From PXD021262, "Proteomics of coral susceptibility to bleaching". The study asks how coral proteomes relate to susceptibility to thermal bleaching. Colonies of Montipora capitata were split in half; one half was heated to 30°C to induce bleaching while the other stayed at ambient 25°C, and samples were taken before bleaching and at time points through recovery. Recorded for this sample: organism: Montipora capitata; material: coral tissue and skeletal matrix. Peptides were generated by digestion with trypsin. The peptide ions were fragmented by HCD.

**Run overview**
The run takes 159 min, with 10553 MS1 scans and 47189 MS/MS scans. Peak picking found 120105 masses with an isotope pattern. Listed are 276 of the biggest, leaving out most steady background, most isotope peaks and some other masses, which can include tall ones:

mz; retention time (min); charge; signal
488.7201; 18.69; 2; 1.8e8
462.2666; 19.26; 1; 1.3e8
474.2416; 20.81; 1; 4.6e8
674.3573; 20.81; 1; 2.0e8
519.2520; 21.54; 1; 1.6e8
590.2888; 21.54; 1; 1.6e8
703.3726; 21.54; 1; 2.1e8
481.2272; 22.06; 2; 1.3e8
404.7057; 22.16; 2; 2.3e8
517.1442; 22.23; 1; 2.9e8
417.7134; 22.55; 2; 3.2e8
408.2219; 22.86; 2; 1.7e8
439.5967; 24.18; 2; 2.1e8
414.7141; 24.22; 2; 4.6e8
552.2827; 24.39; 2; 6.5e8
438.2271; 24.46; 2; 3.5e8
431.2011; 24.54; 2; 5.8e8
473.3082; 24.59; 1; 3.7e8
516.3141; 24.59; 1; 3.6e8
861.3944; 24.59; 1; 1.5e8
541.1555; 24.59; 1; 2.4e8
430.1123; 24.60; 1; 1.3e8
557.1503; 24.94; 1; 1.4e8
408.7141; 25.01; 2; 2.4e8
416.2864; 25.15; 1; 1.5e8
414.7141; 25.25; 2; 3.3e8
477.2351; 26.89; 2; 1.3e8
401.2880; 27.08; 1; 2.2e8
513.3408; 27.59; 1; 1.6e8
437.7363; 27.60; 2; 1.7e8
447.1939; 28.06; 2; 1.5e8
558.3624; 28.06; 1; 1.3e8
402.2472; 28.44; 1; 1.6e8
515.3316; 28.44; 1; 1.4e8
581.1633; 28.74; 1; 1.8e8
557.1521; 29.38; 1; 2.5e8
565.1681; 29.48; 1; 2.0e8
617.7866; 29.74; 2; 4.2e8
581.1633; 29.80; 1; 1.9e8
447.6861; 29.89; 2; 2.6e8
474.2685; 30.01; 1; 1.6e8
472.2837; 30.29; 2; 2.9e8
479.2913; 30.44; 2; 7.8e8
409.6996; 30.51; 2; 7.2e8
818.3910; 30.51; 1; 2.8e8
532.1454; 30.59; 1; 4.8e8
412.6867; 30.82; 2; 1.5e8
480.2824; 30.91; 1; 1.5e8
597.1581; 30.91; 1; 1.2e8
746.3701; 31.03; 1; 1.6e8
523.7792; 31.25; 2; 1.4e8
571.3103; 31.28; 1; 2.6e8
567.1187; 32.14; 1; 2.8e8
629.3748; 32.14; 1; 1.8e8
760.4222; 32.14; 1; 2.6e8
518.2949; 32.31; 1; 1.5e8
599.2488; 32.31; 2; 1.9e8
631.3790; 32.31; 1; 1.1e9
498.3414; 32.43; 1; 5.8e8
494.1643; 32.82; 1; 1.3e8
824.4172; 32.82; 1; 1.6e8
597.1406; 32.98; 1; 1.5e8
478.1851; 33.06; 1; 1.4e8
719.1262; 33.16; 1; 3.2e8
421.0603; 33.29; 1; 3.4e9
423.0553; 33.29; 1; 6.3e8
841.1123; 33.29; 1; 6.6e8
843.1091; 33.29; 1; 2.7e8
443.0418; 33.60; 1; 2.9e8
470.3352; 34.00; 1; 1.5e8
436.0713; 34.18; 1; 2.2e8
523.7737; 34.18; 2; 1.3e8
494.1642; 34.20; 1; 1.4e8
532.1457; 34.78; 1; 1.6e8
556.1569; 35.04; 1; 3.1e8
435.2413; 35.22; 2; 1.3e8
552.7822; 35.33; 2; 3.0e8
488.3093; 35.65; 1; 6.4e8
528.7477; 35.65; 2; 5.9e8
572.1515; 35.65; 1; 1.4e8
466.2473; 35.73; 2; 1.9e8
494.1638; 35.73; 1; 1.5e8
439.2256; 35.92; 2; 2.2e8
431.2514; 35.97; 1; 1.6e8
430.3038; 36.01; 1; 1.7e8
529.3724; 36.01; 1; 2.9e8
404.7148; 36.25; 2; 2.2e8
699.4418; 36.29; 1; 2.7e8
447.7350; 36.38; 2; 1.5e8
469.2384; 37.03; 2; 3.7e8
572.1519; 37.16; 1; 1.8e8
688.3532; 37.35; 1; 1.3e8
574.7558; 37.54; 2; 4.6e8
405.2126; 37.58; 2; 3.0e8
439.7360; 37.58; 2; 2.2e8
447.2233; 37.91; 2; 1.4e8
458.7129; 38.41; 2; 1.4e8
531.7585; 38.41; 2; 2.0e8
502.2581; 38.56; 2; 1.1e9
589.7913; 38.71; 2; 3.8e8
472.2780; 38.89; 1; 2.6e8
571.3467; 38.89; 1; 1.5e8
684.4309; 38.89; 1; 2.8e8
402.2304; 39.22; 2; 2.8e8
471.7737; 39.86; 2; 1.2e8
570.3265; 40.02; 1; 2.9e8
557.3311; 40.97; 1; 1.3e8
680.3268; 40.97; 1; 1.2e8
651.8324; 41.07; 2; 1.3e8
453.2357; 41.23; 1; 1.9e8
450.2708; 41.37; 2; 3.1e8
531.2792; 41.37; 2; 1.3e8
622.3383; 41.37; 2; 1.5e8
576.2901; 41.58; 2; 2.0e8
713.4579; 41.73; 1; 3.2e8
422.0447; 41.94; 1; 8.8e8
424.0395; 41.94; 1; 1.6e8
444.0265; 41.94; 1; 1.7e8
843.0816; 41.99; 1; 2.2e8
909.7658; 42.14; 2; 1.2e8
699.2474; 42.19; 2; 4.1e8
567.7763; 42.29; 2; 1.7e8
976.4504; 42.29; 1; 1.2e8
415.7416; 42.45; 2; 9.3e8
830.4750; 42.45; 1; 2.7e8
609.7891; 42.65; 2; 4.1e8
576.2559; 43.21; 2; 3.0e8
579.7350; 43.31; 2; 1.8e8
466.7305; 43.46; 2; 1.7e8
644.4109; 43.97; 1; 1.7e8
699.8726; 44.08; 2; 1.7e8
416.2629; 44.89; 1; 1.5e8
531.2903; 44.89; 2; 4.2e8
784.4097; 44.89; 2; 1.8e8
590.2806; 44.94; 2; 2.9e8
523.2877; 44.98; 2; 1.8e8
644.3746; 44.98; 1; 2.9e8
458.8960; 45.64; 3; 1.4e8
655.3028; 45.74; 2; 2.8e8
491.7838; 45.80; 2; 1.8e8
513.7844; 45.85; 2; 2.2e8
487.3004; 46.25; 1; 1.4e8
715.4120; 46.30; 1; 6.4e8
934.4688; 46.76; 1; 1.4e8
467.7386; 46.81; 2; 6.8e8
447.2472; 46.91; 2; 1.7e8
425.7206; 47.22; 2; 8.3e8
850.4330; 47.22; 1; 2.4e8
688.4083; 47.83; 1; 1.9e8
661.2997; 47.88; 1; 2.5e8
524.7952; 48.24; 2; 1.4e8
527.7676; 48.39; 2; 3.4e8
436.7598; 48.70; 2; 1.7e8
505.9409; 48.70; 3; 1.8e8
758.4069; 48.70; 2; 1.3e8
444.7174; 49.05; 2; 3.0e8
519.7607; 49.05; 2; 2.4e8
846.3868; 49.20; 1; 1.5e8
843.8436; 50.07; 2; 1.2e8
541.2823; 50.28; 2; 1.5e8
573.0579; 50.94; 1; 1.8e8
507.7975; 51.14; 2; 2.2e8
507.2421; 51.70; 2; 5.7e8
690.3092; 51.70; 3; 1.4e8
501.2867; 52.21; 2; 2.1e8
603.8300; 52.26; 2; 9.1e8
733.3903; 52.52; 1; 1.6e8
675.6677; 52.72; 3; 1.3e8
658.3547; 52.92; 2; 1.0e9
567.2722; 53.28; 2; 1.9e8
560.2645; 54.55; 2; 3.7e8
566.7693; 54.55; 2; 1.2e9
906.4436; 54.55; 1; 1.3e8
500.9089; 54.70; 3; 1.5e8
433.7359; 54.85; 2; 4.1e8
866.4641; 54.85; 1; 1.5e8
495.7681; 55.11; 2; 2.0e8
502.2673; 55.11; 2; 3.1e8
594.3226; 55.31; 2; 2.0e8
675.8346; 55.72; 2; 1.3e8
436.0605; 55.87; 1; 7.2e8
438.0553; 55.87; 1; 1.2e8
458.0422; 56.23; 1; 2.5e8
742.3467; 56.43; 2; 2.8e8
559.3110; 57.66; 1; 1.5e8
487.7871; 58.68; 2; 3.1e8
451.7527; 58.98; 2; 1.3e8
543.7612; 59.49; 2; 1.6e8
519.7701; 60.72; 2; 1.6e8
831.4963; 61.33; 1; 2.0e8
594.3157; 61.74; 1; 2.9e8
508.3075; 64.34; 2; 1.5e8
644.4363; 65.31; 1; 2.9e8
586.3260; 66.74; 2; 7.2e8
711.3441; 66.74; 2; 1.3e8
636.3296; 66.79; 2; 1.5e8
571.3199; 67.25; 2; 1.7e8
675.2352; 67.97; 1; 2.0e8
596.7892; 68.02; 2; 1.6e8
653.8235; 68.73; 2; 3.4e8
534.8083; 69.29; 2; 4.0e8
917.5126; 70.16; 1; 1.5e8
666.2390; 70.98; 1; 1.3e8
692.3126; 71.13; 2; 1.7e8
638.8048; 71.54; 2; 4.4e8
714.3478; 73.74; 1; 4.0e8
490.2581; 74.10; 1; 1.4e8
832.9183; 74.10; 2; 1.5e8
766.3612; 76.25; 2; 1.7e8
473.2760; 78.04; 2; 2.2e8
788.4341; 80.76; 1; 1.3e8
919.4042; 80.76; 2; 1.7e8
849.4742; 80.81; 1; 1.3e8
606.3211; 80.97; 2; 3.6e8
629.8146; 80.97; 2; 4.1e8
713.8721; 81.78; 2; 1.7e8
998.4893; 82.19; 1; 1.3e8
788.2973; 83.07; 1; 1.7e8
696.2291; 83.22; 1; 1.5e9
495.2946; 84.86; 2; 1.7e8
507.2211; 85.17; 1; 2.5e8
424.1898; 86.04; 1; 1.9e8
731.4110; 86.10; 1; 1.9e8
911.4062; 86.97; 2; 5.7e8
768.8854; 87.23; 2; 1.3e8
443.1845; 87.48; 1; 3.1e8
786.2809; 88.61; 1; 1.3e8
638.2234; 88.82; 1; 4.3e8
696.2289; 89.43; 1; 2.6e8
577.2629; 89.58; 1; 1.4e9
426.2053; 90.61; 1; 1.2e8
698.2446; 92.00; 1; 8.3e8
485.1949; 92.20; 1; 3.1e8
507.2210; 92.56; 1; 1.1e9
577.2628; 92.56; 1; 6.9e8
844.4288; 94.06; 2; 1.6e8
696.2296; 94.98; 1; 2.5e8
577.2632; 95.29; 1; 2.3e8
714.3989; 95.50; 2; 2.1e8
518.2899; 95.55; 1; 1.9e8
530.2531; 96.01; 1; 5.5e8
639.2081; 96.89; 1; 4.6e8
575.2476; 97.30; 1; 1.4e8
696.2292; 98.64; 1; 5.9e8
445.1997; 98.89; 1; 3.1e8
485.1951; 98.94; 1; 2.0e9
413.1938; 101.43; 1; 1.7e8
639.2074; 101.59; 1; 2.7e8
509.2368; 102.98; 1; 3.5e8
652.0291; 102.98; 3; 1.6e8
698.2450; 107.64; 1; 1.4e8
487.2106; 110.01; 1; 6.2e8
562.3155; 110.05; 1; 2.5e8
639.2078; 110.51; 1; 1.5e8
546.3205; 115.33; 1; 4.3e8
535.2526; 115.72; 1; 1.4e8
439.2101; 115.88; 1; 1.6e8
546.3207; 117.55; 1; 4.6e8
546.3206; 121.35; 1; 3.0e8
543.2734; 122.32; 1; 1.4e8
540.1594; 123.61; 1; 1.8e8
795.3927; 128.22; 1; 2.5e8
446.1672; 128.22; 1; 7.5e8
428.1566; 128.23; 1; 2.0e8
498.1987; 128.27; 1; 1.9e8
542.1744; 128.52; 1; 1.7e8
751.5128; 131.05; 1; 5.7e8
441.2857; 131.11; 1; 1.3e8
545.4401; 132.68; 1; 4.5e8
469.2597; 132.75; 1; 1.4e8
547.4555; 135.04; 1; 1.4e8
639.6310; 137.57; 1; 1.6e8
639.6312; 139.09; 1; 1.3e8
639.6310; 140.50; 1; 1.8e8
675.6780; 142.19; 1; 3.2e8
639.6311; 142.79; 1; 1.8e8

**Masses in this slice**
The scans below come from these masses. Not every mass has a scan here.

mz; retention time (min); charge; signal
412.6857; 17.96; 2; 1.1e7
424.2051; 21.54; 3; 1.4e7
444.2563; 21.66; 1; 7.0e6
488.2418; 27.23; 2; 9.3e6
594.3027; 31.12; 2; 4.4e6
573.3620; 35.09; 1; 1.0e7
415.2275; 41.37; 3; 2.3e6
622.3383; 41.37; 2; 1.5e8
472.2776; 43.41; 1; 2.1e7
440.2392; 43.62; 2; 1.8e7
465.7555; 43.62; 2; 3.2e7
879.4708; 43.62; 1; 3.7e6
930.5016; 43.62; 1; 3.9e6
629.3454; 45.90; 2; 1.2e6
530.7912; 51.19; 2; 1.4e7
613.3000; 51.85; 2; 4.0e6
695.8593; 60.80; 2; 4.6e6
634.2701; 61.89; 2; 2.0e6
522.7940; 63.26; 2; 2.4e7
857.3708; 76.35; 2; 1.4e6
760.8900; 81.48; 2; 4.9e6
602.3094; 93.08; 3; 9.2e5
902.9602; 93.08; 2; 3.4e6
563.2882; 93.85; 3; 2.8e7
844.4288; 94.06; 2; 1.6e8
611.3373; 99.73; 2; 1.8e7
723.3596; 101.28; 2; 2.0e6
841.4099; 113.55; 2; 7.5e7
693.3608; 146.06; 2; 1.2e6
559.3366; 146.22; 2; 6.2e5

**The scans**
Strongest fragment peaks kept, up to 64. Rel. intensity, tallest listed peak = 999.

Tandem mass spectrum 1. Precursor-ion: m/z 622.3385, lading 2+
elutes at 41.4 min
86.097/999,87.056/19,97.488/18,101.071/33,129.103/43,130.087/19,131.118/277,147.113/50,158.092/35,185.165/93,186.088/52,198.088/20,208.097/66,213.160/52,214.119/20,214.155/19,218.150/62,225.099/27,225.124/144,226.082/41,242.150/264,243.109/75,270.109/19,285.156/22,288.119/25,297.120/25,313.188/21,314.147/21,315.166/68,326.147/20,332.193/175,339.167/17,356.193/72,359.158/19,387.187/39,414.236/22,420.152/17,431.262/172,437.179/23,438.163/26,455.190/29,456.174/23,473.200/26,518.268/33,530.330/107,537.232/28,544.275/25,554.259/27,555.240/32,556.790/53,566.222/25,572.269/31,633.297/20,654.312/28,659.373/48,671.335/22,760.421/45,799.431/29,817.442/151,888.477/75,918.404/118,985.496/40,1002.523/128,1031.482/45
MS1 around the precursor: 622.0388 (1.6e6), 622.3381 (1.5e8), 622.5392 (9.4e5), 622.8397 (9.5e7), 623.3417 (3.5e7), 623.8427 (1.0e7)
Best candidate: IQNAGTEVVNAK
How sure: 0.99
Explained peaks: 86.097: immonium L/I, 87.056: immonium N, 101.071: immonium Q, 129.103: y1-H2O, 130.087: y1-NH3, 147.113: y1, 158.092: internal-NA-CO, 186.088: internal-NA, 214.119: internal-VN, 214.155: a2, 218.150: y2, 225.124: b2-NH3, 242.150: b2, 243.109: internal-QN, 270.109: internal-GTE-H2O, 285.156: internal-VNA, 288.119: internal-GTE, 313.188: internal-VVN, 314.147: internal-QNA, 315.166: y3-NH3, 332.193: y3, 339.167: b3-NH3, 356.193: b3, 359.158: internal-AGTE, 387.187: internal-GTEV, 414.236: y4-NH3, 431.262: y4, 530.330: y5, 556.790: y11-H2O++, 659.373: y6, 760.421: y7, 799.431: y8-H2O, 817.442: y8, 888.477: y9, 985.496: y10-NH3, 1002.523: y10

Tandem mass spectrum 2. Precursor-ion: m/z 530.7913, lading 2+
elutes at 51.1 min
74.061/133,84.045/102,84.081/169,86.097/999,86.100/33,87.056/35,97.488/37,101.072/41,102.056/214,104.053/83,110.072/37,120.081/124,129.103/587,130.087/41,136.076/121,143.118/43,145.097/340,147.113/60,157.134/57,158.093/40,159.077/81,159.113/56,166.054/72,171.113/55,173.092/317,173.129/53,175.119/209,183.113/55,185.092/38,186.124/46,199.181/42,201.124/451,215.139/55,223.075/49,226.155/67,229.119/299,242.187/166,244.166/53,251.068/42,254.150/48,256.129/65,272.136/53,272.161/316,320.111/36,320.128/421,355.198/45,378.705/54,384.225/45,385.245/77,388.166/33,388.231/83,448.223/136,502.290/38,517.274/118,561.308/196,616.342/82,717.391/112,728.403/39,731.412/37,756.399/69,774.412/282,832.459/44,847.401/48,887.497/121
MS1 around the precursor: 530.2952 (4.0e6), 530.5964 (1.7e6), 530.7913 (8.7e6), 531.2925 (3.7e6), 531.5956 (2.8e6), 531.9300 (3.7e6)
Best candidate: VETGLLKPGM(ox)
How sure: 0.98
Explained peaks: 74.061: immonium T, 84.045: immonium E-H2O, 84.081: immonium K-NH3, 86.097: immonium L/I, 102.056: immonium E, 104.053: immonium M, 159.077: y2-CH4SO, 166.054: y1, 201.124: a2, 223.075: y2, 229.119: b2, 254.150: internal-TGL-H2O, 256.129: y3-CH4SO, 272.161: internal-TGL, 320.128: y3, 384.225: y4-CH4SO, 385.245: internal-TGLL, 448.223: y4, 561.308: y5, 731.412: y7, 832.459: y8

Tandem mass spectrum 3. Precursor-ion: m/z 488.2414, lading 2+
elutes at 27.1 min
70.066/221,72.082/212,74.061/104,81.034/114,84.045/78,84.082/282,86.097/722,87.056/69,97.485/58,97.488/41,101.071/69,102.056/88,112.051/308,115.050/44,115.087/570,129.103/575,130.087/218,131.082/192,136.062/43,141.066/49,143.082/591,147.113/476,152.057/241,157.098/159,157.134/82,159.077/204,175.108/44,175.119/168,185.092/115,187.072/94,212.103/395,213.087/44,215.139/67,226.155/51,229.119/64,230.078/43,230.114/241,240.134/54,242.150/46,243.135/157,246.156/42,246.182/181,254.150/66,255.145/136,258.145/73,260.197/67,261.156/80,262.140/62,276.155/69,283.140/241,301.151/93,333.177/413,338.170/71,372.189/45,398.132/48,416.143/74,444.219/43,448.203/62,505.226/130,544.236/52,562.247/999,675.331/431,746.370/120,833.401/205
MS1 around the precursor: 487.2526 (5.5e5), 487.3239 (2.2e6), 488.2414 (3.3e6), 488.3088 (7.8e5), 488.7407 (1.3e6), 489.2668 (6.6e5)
Best candidate: AASAIGGDGEK
How sure: 0.99
Explained peaks: 84.045: immonium E-H2O, 84.082: immonium K-NH3, 86.097: immonium L/I, 87.056: internal-GG-CO, 102.056: immonium E, 115.050: internal-GG, 115.087: a2, 129.103: y1-H2O, 130.087: y1-NH3, 131.082: internal-AS-CO, 141.066: internal-AS-H2O, 143.082: b2, 147.113: y1, 159.077: internal-AS, 187.072: internal-GE, 212.103: b3-H2O, 230.078: internal-GGD, 230.114: b3, 242.150: internal-AIG, 258.145: y2-H2O, 276.155: y2, 283.140: b4-H2O, 301.151: b4, 333.177: y3, 338.170: y7++, 448.203: y4, 505.226: y5, 544.236: y6-H2O, 562.247: y6, 675.331: y7, 746.370: y8, 833.401: y9

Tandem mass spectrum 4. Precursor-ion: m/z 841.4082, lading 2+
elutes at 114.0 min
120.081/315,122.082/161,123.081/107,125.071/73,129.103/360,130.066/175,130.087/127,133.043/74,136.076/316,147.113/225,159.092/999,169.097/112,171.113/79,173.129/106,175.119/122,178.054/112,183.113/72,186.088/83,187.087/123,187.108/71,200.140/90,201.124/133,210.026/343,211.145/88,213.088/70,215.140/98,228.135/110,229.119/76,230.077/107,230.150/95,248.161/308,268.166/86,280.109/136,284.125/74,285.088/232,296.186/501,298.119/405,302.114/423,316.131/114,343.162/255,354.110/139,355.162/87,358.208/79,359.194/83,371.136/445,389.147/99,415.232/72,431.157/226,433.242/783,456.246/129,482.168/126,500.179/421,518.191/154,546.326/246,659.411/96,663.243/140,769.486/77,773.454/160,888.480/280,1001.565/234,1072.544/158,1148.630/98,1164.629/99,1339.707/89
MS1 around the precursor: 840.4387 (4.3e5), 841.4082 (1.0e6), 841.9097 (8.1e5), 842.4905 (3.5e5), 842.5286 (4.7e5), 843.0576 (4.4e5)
Best candidate: no confident match

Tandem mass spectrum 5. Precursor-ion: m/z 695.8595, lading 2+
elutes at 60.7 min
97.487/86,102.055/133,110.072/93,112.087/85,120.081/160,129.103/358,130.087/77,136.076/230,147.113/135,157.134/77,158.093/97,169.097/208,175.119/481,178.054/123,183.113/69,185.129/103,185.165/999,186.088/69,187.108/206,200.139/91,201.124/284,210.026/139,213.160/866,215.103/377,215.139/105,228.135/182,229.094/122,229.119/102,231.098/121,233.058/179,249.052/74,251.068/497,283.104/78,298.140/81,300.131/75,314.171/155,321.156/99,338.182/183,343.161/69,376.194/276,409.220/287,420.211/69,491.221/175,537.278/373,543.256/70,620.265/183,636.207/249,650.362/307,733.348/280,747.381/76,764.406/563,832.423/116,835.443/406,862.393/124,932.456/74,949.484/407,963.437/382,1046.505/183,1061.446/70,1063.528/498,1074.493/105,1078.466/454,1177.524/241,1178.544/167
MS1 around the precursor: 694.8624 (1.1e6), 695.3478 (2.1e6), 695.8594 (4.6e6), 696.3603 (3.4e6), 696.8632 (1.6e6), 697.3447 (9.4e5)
Best candidate: VDINNANIQAYR
How sure: 0.99
Explained peaks: 112.087: immonium R-NH3, 136.076: immonium Y, 158.093: y1-NH3, 175.119: y1, 187.108: a2, 215.103: b2, 300.131: internal-NNA, 321.156: y2-NH3, 338.182: y2, 343.161: internal-DIN, 409.220: y3, 537.278: y4, 650.362: y5, 747.381: y6-NH3, 764.406: y6, 835.443: y7, 932.456: y8-NH3, 949.484: y8, 1046.505: y9-NH3, 1063.528: y9

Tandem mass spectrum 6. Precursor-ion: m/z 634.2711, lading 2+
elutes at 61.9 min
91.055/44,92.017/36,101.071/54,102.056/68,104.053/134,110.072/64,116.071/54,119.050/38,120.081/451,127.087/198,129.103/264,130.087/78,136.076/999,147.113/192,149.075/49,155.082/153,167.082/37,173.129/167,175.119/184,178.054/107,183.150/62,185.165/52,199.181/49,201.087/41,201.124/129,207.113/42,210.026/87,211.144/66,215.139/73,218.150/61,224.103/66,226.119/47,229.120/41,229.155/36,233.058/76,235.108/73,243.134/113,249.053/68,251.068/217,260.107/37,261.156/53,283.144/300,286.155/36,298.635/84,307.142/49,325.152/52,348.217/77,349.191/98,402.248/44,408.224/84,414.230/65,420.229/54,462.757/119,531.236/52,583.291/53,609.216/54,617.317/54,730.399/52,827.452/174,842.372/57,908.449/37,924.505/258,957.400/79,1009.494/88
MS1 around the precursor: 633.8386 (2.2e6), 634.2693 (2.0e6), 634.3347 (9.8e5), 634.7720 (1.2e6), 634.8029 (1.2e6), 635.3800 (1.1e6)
Best candidate: YFDSGDYAMAK
How sure: 0.99
Explained peaks: 104.053: immonium M, 120.081: immonium F, 129.103: y1-H2O, 130.087: y1-NH3, 136.076: immonium Y, 147.113: y1, 201.124: y2-NH3, 218.150: y2, 283.144: a2, 349.191: y3, 420.229: y4, 583.291: y5, 842.372: y8, 957.400: y9

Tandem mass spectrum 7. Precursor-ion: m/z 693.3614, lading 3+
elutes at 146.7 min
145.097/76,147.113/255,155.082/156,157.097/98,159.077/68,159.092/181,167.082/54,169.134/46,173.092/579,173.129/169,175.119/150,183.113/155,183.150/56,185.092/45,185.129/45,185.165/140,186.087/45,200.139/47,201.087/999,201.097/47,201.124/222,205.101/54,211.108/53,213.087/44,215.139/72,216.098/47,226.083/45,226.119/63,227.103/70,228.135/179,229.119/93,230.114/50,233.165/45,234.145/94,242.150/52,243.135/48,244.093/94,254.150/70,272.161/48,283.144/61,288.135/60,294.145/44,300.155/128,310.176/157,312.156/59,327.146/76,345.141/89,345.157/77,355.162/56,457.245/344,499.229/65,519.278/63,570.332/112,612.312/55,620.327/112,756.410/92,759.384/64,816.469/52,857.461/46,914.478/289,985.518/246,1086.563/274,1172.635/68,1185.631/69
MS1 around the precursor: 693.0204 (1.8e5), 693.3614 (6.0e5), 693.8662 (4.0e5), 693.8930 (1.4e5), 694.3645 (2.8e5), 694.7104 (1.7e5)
Best candidate: none found

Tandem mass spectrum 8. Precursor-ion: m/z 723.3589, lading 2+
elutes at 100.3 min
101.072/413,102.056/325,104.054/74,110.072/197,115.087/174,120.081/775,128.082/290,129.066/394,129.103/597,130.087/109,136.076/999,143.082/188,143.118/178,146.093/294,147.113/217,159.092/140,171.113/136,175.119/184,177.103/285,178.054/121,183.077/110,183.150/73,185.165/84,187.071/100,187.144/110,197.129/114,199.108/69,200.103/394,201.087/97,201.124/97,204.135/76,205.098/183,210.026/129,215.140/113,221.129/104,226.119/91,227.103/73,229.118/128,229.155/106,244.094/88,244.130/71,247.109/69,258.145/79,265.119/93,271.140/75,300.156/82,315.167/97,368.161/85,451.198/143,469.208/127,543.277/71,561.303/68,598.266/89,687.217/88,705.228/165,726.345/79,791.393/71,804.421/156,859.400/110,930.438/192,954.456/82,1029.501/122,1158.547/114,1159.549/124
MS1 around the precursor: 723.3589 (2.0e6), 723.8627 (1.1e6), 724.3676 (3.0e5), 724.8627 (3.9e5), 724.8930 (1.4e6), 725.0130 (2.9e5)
Best candidate: no confident match

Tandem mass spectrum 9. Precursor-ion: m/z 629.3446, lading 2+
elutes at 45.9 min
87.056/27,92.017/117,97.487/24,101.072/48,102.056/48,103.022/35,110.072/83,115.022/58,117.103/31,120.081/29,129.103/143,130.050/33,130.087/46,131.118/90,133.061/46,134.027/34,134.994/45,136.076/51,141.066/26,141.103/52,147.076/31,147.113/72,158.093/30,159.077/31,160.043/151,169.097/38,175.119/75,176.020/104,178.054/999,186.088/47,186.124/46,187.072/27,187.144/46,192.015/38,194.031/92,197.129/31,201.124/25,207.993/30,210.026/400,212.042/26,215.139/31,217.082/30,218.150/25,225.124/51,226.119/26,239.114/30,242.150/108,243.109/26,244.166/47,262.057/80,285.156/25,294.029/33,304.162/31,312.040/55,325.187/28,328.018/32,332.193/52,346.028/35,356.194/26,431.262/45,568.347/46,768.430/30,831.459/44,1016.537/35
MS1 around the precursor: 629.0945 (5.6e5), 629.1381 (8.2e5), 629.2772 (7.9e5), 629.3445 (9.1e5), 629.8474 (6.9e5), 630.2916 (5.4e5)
Best candidate: IQNAGTE(me)VVNAK
How sure: 0.35
Other candidates: another sequence or form (confidence 0.65)
Explained peaks: 87.056: immonium N, 101.072: immonium Q, 129.103: y1-H2O, 130.087: y1-NH3, 147.113: y1, 201.124: y2-NH3, 218.150: y2, 225.124: b2-NH3, 242.150: b2, 332.193: y3, 356.194: b3, 431.262: y4, 831.459: y8, 1016.537: y10

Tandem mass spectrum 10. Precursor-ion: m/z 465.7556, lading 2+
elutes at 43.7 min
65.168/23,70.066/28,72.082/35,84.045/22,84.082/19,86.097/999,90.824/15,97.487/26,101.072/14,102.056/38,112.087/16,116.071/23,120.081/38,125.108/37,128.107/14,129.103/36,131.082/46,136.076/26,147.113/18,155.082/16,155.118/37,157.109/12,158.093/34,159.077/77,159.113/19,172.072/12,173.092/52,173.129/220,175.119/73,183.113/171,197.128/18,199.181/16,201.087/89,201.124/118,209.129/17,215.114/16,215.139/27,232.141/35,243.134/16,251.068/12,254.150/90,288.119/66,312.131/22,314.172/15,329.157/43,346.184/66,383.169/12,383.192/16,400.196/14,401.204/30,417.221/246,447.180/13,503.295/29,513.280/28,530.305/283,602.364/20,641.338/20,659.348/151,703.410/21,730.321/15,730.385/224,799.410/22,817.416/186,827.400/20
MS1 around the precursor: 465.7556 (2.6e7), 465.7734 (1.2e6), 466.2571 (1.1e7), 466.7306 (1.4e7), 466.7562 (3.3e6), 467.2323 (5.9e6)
Best candidate: LSAELANGR
How sure: 0.99
Explained peaks: 84.045: immonium E-H2O, 86.097: immonium L/I, 102.056: immonium E, 112.087: immonium R-NH3, 131.082: internal-SA-CO, 157.109: y1-H2O, 158.093: y1-NH3, 159.077: internal-SA, 172.072: internal-NG, 173.092: internal-AE-CO, 173.129: a2, 175.119: y1, 183.113: b2-H2O, 201.087: internal-AE, 201.124: b2, 215.114: y2-NH3, 215.139: internal-EL-CO, 232.141: y2, 243.134: internal-EL, 254.150: b3-H2O, 288.119: internal-SAE, 314.172: internal-AEL, 329.157: y3-NH3, 346.184: y3, 383.192: b4-H2O, 400.196: y4-NH3, 401.204: b4, 417.221: y4, 513.280: y5-NH3, 530.305: y5, 641.338: y6-H2O, 659.348: y6, 730.385: y7, 799.410: y8-H2O, 817.416: y8

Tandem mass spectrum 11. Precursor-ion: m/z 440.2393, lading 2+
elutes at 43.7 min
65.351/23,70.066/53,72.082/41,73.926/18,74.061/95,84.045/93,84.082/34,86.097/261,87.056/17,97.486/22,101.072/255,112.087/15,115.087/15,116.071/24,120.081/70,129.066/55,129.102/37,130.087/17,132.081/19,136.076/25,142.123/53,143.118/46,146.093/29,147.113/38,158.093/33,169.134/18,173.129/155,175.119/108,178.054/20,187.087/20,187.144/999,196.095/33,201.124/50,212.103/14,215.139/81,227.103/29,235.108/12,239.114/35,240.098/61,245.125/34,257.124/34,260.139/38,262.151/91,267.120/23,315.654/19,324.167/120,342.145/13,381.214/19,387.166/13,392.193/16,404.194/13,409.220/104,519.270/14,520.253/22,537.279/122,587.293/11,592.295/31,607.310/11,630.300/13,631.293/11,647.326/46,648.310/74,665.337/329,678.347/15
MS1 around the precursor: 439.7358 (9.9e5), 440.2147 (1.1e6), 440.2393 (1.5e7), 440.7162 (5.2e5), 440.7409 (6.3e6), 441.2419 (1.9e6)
Best candidate: TIQQFSR
How sure: 0.90
Other candidates: TLQQFSR (confidence 0.05)
Explained peaks (top candidate): 74.061: a1, 84.045: immonium Q-NH3, 86.097: immonium L/I, 101.072: immonium Q, 112.087: immonium R-NH3, 120.081: immonium F, 158.093: y1-NH3, 175.119: y1, 187.144: a2, 215.139: b2, 235.108: internal-FS, 245.125: y2-NH3, 257.124: internal-QQ, 260.139: y4-H2O++, 262.151: y2, 324.167: y5-H2O++, 392.193: y3-NH3, 404.194: internal-QQF, 409.220: y3, 519.270: y4-H2O, 520.253: y4-NH3, 537.279: y4, 647.326: y5-H2O, 648.310: y5-NH3, 665.337: y5

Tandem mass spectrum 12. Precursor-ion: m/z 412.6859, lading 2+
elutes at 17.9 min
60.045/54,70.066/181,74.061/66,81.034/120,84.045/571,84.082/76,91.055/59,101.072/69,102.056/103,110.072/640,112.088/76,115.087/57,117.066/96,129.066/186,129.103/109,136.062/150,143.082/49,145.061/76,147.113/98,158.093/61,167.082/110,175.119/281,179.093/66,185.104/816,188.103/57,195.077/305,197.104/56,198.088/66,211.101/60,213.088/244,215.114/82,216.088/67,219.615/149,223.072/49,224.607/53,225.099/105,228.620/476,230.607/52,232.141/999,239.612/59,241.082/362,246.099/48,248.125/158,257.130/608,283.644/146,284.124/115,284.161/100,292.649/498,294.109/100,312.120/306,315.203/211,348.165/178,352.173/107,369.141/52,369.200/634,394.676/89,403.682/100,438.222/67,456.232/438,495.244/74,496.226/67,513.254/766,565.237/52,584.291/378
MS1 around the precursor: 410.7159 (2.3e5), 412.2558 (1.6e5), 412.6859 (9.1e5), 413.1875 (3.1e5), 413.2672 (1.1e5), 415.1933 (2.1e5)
Best candidate: (pyro)-QEAGSHGR
How sure: 0.99
Explained peaks: 60.045: immonium S, 84.045: a1, 101.072: immonium Q, 102.056: immonium E, 110.072: immonium H, 112.088: immonium R-NH3, 117.066: internal-GS-CO, 129.066: internal-AG, 145.061: internal-GS, 158.093: y1-NH3, 175.119: y1, 197.104: internal-SH-CO, 213.088: a2, 215.114: y2-NH3, 219.615: y4-H2O++, 223.072: b2-H2O, 225.099: internal-SH, 228.620: y4++, 232.141: y2, 241.082: b2, 248.125: y5-H2O++, 257.130: y5++, 283.644: y6-H2O++, 284.124: a3, 292.649: y6++, 294.109: b3-H2O, 312.120: b3, 348.165: y7-H2O++, 352.173: y3-NH3, 369.141: b4, 369.200: y3, 403.682: precursor-H2O++, 438.222: y4-H2O, 456.232: y4, 495.244: y5-H2O, 496.226: y5-NH3, 513.254: y5, 584.291: y6

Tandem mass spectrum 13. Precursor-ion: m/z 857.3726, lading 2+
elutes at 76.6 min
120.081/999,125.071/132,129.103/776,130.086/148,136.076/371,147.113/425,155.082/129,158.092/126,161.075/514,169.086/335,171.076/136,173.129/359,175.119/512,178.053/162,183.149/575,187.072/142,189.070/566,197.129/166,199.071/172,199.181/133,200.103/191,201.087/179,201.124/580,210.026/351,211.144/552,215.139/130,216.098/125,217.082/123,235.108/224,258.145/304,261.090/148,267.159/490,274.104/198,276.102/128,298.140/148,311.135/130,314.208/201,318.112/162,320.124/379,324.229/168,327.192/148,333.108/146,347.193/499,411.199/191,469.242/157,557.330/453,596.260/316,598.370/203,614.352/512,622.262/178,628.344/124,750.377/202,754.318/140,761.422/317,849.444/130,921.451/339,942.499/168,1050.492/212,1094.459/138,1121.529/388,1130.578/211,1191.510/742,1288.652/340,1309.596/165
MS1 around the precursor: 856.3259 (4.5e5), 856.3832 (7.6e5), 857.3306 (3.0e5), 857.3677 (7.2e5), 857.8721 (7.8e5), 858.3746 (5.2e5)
Best candidate: GMESGMAEC(cam)FGPIAEK
How sure: 0.99
Explained peaks: 120.081: immonium F, 129.103: y1-H2O, 130.086: y1-NH3, 147.113: y1, 161.075: a2, 189.070: b2, 258.145: y2-H2O, 274.104: internal-ESG, 276.102: internal-SGM, 318.112: b3, 347.193: y3, 557.330: y5, 614.352: y6, 761.422: y7, 921.451: y8, 1050.492: y9, 1121.529: y10, 1309.596: y12

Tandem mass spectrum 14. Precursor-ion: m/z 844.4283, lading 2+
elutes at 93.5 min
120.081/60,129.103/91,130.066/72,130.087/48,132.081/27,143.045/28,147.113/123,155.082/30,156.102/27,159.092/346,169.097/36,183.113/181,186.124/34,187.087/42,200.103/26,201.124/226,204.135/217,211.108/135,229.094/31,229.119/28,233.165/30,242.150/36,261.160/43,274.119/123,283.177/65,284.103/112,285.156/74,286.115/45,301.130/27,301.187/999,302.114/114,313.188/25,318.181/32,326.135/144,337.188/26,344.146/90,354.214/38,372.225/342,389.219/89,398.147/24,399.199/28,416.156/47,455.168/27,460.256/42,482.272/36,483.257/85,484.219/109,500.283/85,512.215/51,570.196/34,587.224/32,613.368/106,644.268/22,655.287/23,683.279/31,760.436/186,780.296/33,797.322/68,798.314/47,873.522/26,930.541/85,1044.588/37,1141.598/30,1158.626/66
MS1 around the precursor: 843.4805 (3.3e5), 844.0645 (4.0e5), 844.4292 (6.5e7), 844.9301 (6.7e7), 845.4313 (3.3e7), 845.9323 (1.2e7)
Best candidate: EVDWNNGIFLQAPGK
How sure: 0.99
Explained peaks: 120.081: immonium F, 129.103: y1-H2O, 130.087: y1-NH3, 147.113: y1, 155.082: internal-PG, 159.092: immonium W, 169.097: internal-AP, 186.124: y2-H2O, 200.103: internal-QA, 201.124: a2, 204.135: y2, 211.108: b2-H2O, 229.094: internal-NN, 229.119: b2, 233.165: internal-IF-CO, 242.150: internal-LQ, 261.160: internal-IF, 274.119: internal-DW-CO, 283.177: y3-H2O, 285.156: internal-NGI, 286.115: internal-NNG, 301.130: internal-WN, 301.187: y3, 302.114: internal-DW, 313.188: internal-LQA, 318.181: internal-GIF, 326.135: b3-H2O, 344.146: b3, 354.214: y4-H2O, 372.225: y4, 389.219: internal-FLQ, 399.199: internal-NNGI, 416.156: internal-DWN, 460.256: internal-FLQA, 483.257: y5-NH3, 500.283: y5, 512.215: b4-H2O, 613.368: y6, 644.268: b5, 760.436: y7, 797.322: b7-H2O, 798.314: b7-NH3, 873.522: y8, 930.541: y9, 1044.588: y10, 1141.598: y11-NH3, 1158.626: y11

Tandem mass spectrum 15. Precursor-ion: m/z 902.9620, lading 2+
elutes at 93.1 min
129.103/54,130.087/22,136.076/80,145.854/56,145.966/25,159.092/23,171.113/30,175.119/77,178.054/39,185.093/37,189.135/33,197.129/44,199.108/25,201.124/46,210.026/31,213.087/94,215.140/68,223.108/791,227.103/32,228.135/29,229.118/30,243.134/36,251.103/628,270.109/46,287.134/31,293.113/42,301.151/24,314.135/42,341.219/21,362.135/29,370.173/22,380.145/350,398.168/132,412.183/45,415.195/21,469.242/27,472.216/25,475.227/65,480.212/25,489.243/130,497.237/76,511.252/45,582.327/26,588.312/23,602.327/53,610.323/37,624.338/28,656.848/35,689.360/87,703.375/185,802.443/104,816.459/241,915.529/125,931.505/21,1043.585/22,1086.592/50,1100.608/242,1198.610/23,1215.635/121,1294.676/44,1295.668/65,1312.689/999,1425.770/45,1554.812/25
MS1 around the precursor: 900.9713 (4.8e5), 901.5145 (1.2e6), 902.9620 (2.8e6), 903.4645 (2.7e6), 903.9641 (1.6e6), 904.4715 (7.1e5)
Best candidate: SYELPDGQIITIGNER
How sure: 0.99
Explained peaks: 136.076: immonium Y, 171.113: internal-IG, 175.119: y1, 185.093: internal-PD-CO, 197.129: internal-IT-H2O, 213.087: internal-PD, 215.140: internal-IT, 223.108: a2, 243.134: internal-EL, 251.103: b2, 270.109: internal-PDG, 287.134: y2-NH3, 293.113: internal-YE, 362.135: b3-H2O, 380.145: b3, 398.168: internal-PDGQ, 475.227: y4, 511.252: internal-PDGQI, 588.312: y5, 624.338: internal-PDGQII, 656.848: y12++, 689.360: y6, 802.443: y7, 915.529: y8, 1043.585: y9, 1100.608: y10, 1198.610: y11-NH3, 1215.635: y11, 1294.676: y12-H2O, 1295.668: y12-NH3, 1312.689: y12, 1425.770: y13, 1554.812: y14

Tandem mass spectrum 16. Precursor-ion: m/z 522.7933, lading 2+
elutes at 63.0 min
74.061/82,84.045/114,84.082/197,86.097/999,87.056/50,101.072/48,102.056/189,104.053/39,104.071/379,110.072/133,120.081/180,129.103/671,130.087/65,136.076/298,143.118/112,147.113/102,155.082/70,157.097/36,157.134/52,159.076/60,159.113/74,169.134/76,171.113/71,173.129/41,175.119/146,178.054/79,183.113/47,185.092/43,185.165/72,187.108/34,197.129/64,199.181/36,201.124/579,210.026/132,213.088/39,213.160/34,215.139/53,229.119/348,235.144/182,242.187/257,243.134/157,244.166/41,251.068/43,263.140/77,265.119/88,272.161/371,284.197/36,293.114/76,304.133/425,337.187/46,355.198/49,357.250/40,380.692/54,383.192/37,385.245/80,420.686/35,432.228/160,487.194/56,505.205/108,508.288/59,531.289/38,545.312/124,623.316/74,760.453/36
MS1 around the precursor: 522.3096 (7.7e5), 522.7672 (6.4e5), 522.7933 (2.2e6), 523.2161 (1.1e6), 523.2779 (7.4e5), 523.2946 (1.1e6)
Best candidate: VETGLLKPGM
How sure: 0.50
Other candidates: another sequence or form (confidence 0.50)
Explained peaks: 74.061: immonium T, 84.045: immonium E-H2O, 84.082: immonium K-NH3, 86.097: immonium L/I, 102.056: immonium E, 104.053: immonium M, 201.124: a2, 229.119: b2, 272.161: internal-TGL, 284.197: internal-GLL, 304.133: y3, 385.245: internal-TGLL, 432.228: y4, 545.312: y5

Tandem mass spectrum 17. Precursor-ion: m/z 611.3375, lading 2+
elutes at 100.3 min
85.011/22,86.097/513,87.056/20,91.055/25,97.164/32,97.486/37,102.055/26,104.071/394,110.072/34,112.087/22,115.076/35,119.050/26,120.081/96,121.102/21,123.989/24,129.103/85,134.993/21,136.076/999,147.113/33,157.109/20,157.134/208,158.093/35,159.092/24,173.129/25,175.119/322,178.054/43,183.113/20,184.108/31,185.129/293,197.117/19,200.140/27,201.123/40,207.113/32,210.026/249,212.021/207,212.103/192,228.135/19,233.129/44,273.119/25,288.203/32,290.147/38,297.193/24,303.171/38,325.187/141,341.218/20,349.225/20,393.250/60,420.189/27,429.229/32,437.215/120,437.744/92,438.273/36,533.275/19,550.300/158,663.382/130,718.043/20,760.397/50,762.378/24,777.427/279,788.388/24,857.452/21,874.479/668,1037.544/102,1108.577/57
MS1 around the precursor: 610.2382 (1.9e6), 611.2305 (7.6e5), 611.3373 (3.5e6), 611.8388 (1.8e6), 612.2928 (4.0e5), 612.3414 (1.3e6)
Best candidate: IAYPNLLFDR
How sure: 0.99
Explained peaks: 86.097: immonium L/I, 87.056: immonium N, 112.087: immonium R-NH3, 120.081: immonium F, 136.076: immonium Y, 157.109: y1-H2O, 157.134: a2, 158.093: y1-NH3, 175.119: y1, 184.108: internal-PN-CO, 185.129: b2, 200.140: internal-NL-CO, 212.103: internal-PN, 228.135: internal-NL, 273.119: y2-NH3, 290.147: y2, 325.187: internal-PNL, 341.218: internal-NLL, 420.189: y3-NH3, 429.229: y7-NH3++, 437.215: y3, 437.744: y7++, 438.273: internal-PNLL, 533.275: y4-NH3, 550.300: y4, 663.382: y5, 760.397: y6-NH3, 777.427: y6, 857.452: y7-NH3, 874.479: y7, 1037.544: y8, 1108.577: y9

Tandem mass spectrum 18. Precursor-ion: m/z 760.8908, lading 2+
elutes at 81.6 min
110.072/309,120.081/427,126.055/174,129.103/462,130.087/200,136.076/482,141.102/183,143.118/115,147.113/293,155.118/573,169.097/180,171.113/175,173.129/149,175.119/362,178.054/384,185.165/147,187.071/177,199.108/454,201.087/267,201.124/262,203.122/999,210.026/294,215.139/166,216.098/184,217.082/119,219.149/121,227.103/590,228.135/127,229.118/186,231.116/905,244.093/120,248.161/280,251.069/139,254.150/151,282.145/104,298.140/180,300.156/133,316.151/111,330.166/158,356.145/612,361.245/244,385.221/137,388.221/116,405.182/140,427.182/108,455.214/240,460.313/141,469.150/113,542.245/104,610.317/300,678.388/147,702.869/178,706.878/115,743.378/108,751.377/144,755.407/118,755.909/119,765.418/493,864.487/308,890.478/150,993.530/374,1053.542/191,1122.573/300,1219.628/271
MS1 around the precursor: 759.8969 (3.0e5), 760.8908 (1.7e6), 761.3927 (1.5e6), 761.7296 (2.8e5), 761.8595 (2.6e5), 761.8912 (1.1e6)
Best candidate: VMAPEEVSSMVLTK
How sure: 0.99
Explained peaks: 129.103: y1-H2O, 130.087: y1-NH3, 147.113: y1, 203.122: a2, 231.116: b2, 248.161: y2, 298.140: internal-APE, 316.151: internal-EVS, 356.145: internal-PEE, 361.245: y3, 405.182: internal-VSSM, 427.182: internal-APEE, 455.214: internal-PEEV, 460.313: y4, 542.245: internal-PEEVS, 610.317: y11++, 678.388: y6, 765.418: y7, 864.487: y8, 993.530: y9, 1122.573: y10, 1219.628: y11

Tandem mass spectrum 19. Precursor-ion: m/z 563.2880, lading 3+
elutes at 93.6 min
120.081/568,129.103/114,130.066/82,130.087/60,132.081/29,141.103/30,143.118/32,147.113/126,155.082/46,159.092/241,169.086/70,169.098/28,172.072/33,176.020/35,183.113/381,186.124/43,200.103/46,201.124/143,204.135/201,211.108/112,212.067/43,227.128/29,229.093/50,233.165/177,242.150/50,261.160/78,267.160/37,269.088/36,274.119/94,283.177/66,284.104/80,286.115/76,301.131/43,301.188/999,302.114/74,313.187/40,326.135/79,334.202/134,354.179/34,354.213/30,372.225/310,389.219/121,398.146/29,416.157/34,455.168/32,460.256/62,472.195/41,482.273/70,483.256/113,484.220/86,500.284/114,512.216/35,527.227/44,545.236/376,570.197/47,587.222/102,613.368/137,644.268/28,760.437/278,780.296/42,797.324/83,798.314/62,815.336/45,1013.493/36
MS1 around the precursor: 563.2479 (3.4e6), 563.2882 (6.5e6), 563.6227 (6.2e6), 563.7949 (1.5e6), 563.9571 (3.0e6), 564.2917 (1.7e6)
The same neutral mass as scan 14, in a different charge state and at about the same time. The peaks in common include that scan's b5, y1, y2, y3, y4, y5, y6 and y7.
Best candidate: EVDWNNGIFLQAPGK
How sure: 0.99
Explained peaks: 120.081: immonium F, 129.103: y1-H2O, 130.087: y1-NH3, 141.103: internal-AP-CO, 147.113: y1, 155.082: internal-PG, 159.092: immonium W, 169.098: internal-AP, 172.072: internal-NG, 186.124: y2-H2O, 200.103: internal-QA, 201.124: a2, 204.135: y2, 211.108: b2-H2O, 229.093: internal-NN, 233.165: internal-IF-CO, 242.150: internal-LQ, 261.160: internal-IF, 274.119: internal-DW-CO, 283.177: y3-H2O, 286.115: internal-NNG, 301.131: internal-WN, 301.188: y3, 302.114: internal-DW, 313.187: internal-LQA, 326.135: b3-H2O, 354.179: internal-QAPG, 354.213: y4-H2O, 372.225: y4, 389.219: internal-FLQ, 416.157: internal-DWN, 460.256: internal-FLQA, 472.195: internal-WNNG, 483.256: y5-NH3, 500.284: y5, 512.216: b4-H2O, 613.368: y6, 644.268: b5, 760.437: y7, 797.324: b7-H2O, 798.314: b7-NH3, 815.336: b7

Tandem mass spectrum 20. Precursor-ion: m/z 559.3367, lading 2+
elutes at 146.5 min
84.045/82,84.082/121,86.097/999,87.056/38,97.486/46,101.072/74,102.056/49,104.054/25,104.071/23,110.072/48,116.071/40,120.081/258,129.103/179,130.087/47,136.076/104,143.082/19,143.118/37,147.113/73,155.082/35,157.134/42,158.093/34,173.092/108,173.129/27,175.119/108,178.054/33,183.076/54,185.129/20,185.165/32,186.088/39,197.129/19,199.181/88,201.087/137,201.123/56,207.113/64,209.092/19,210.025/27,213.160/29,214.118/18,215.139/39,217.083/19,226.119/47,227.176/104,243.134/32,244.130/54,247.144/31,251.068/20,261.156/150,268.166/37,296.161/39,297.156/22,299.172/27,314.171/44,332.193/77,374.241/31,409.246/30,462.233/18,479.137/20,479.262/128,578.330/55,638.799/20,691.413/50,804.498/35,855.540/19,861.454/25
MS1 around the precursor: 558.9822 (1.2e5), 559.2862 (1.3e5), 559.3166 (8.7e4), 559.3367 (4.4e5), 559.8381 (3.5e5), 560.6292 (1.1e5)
Best candidate: EALLLVFANK
How sure: 0.99
Explained peaks: 84.045: immonium E-H2O, 84.082: immonium K-NH3, 86.097: immonium L/I, 87.056: immonium N, 102.056: a1, 120.081: immonium F, 129.103: y1-H2O, 130.087: y1-NH3, 147.113: y1, 157.134: internal-AL-CO, 158.093: internal-AN-CO, 173.092: a2, 183.076: b2-H2O, 185.129: internal-AL, 185.165: internal-LV-CO, 186.088: internal-AN, 199.181: internal-LL-CO, 201.087: b2, 213.160: internal-LV, 227.176: internal-LL, 244.130: y2-NH3, 247.144: internal-VF, 261.156: y2, 296.161: b3-H2O, 314.171: b3, 332.193: y3, 409.246: b4-H2O, 462.233: y4-NH3, 479.262: y4, 578.330: y5, 691.413: y6, 804.498: y7

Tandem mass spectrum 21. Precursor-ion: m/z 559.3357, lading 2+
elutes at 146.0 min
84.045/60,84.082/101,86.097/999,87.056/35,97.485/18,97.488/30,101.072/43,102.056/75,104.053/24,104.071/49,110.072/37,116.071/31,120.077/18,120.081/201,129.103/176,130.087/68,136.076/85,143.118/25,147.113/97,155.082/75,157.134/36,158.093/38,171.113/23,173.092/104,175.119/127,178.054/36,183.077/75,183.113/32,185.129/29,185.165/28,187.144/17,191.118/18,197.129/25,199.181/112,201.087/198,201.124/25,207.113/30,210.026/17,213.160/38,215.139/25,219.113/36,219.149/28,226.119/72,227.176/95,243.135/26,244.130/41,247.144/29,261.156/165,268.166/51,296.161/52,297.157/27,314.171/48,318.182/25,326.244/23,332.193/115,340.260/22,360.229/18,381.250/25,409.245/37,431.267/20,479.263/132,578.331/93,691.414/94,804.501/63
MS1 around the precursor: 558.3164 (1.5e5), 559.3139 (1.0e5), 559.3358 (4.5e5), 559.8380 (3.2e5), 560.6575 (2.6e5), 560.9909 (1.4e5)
Same precursor as scan 20 and at about the same time. The peaks in common include scan 20's b3, y1, y2, y3, y4, y5, y6 and y7.
Best candidate: EALLLVFANK
How sure: 0.99
Explained peaks: 84.045: immonium E-H2O, 84.082: immonium K-NH3, 86.097: immonium L/I, 87.056: immonium N, 102.056: a1, 120.081: immonium F, 129.103: y1-H2O, 130.087: y1-NH3, 147.113: y1, 157.134: internal-AL-CO, 173.092: a2, 183.077: b2-H2O, 185.129: internal-AL, 185.165: internal-LV-CO, 191.118: internal-FA-CO, 199.181: internal-LL-CO, 201.087: b2, 213.160: internal-LV, 219.113: internal-FA, 219.149: internal-VF-CO, 227.176: internal-LL, 244.130: y2-NH3, 247.144: internal-VF, 261.156: y2, 296.161: b3-H2O, 314.171: b3, 318.182: internal-VFA, 326.244: internal-LLV, 332.193: y3, 340.260: internal-LLL, 360.229: internal-LVF, 409.245: b4-H2O, 431.267: internal-LVFA, 479.263: y4, 578.331: y5, 691.414: y6, 804.501: y7

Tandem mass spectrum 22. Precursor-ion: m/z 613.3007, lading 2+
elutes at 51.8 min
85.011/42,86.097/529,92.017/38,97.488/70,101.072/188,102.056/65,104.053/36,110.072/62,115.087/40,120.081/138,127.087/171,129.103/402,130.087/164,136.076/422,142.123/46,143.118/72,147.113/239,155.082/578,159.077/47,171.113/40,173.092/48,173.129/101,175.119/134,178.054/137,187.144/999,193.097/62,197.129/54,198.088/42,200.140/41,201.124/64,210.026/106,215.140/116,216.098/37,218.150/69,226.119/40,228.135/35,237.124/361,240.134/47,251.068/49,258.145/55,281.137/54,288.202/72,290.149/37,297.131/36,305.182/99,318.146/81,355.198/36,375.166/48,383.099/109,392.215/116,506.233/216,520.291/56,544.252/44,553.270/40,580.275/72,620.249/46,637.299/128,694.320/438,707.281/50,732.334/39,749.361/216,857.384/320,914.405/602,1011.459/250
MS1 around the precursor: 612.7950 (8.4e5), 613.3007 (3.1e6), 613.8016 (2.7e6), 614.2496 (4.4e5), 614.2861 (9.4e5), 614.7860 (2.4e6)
Best candidate: TIPGYGGGMSSAK
How sure: 0.99
Explained peaks: 86.097: immonium L/I, 104.053: immonium M, 127.087: internal-PG-CO, 129.103: y1-H2O, 130.087: y1-NH3, 136.076: immonium Y, 147.113: y1, 155.082: internal-PG, 159.077: internal-SA, 187.144: a2, 197.129: b2-H2O, 200.140: y2-H2O, 201.124: y2-NH3, 215.140: b2, 218.150: y2, 305.182: y3, 318.146: internal-PGY, 375.166: internal-PGYG, 392.215: y4, 506.233: y11++, 580.275: y6, 637.299: y7, 694.320: y8, 857.384: y9, 914.405: y10, 1011.459: y11

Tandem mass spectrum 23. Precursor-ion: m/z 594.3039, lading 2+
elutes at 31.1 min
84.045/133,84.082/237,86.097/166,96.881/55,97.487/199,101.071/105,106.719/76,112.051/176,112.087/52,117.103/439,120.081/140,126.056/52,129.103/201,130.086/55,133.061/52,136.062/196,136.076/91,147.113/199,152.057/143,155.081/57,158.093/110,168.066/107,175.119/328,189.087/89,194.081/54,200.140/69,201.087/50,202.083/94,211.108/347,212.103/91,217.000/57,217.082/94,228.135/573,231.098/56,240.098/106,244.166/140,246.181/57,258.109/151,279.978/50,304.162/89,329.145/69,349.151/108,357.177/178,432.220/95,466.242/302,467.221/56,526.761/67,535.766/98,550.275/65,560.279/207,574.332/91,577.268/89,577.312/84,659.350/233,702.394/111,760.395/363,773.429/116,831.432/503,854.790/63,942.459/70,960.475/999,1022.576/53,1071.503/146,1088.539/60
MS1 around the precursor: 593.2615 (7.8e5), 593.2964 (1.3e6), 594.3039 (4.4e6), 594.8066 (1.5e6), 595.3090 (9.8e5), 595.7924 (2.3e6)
Best candidate: VQEATVQQER
How sure: 0.99
Explained peaks: 84.045: immonium E-H2O, 101.071: immonium Q, 112.087: immonium R-NH3, 158.093: y1-NH3, 175.119: y1, 200.140: a2, 201.087: internal-EA, 211.108: b2-NH3, 228.135: b2, 240.098: internal-QE-H2O, 258.109: internal-QE, 304.162: y2, 329.145: internal-QEA, 357.177: b3, 432.220: y3, 535.766: y9-H2O++, 560.279: y4, 659.350: y5, 760.395: y6, 831.432: y7, 942.459: y8-H2O, 960.475: y8, 1071.503: y9-NH3, 1088.539: y9

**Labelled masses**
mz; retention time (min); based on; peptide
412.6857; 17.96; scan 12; (pyro)-QEAGSHGR
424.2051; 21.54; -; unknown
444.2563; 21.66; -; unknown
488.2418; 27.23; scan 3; AASAIGGDGEK
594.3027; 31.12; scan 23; VQEATVQQER
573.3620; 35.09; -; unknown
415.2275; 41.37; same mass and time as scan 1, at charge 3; IQNAGTEVVNAK
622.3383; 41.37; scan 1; IQNAGTEVVNAK
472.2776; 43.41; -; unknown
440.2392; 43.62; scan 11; TIQQFSR
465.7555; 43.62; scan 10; LSAELANGR
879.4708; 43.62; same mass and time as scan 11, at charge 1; TIQQFSR
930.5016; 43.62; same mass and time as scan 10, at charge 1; LSAELANGR
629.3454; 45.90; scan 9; IQNAGTE(me)VVNAK (only a guess)
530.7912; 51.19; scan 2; VETGLLKPGM(ox)
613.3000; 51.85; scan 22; TIPGYGGGMSSAK
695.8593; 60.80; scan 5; VDINNANIQAYR
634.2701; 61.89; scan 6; YFDSGDYAMAK
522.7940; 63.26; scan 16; VETGLLKPGM (only a guess)
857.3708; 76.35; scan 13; GMESGMAEC(cam)FGPIAEK
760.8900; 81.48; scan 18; VMAPEEVSSMVLTK
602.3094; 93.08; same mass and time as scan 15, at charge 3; SYELPDGQIITIGNER
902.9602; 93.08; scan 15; SYELPDGQIITIGNER
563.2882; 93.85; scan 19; EVDWNNGIFLQAPGK
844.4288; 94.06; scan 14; EVDWNNGIFLQAPGK
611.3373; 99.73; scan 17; IAYPNLLFDR
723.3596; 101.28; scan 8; unknown
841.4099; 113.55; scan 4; unknown
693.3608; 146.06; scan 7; unknown
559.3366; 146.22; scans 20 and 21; EALLLVFANK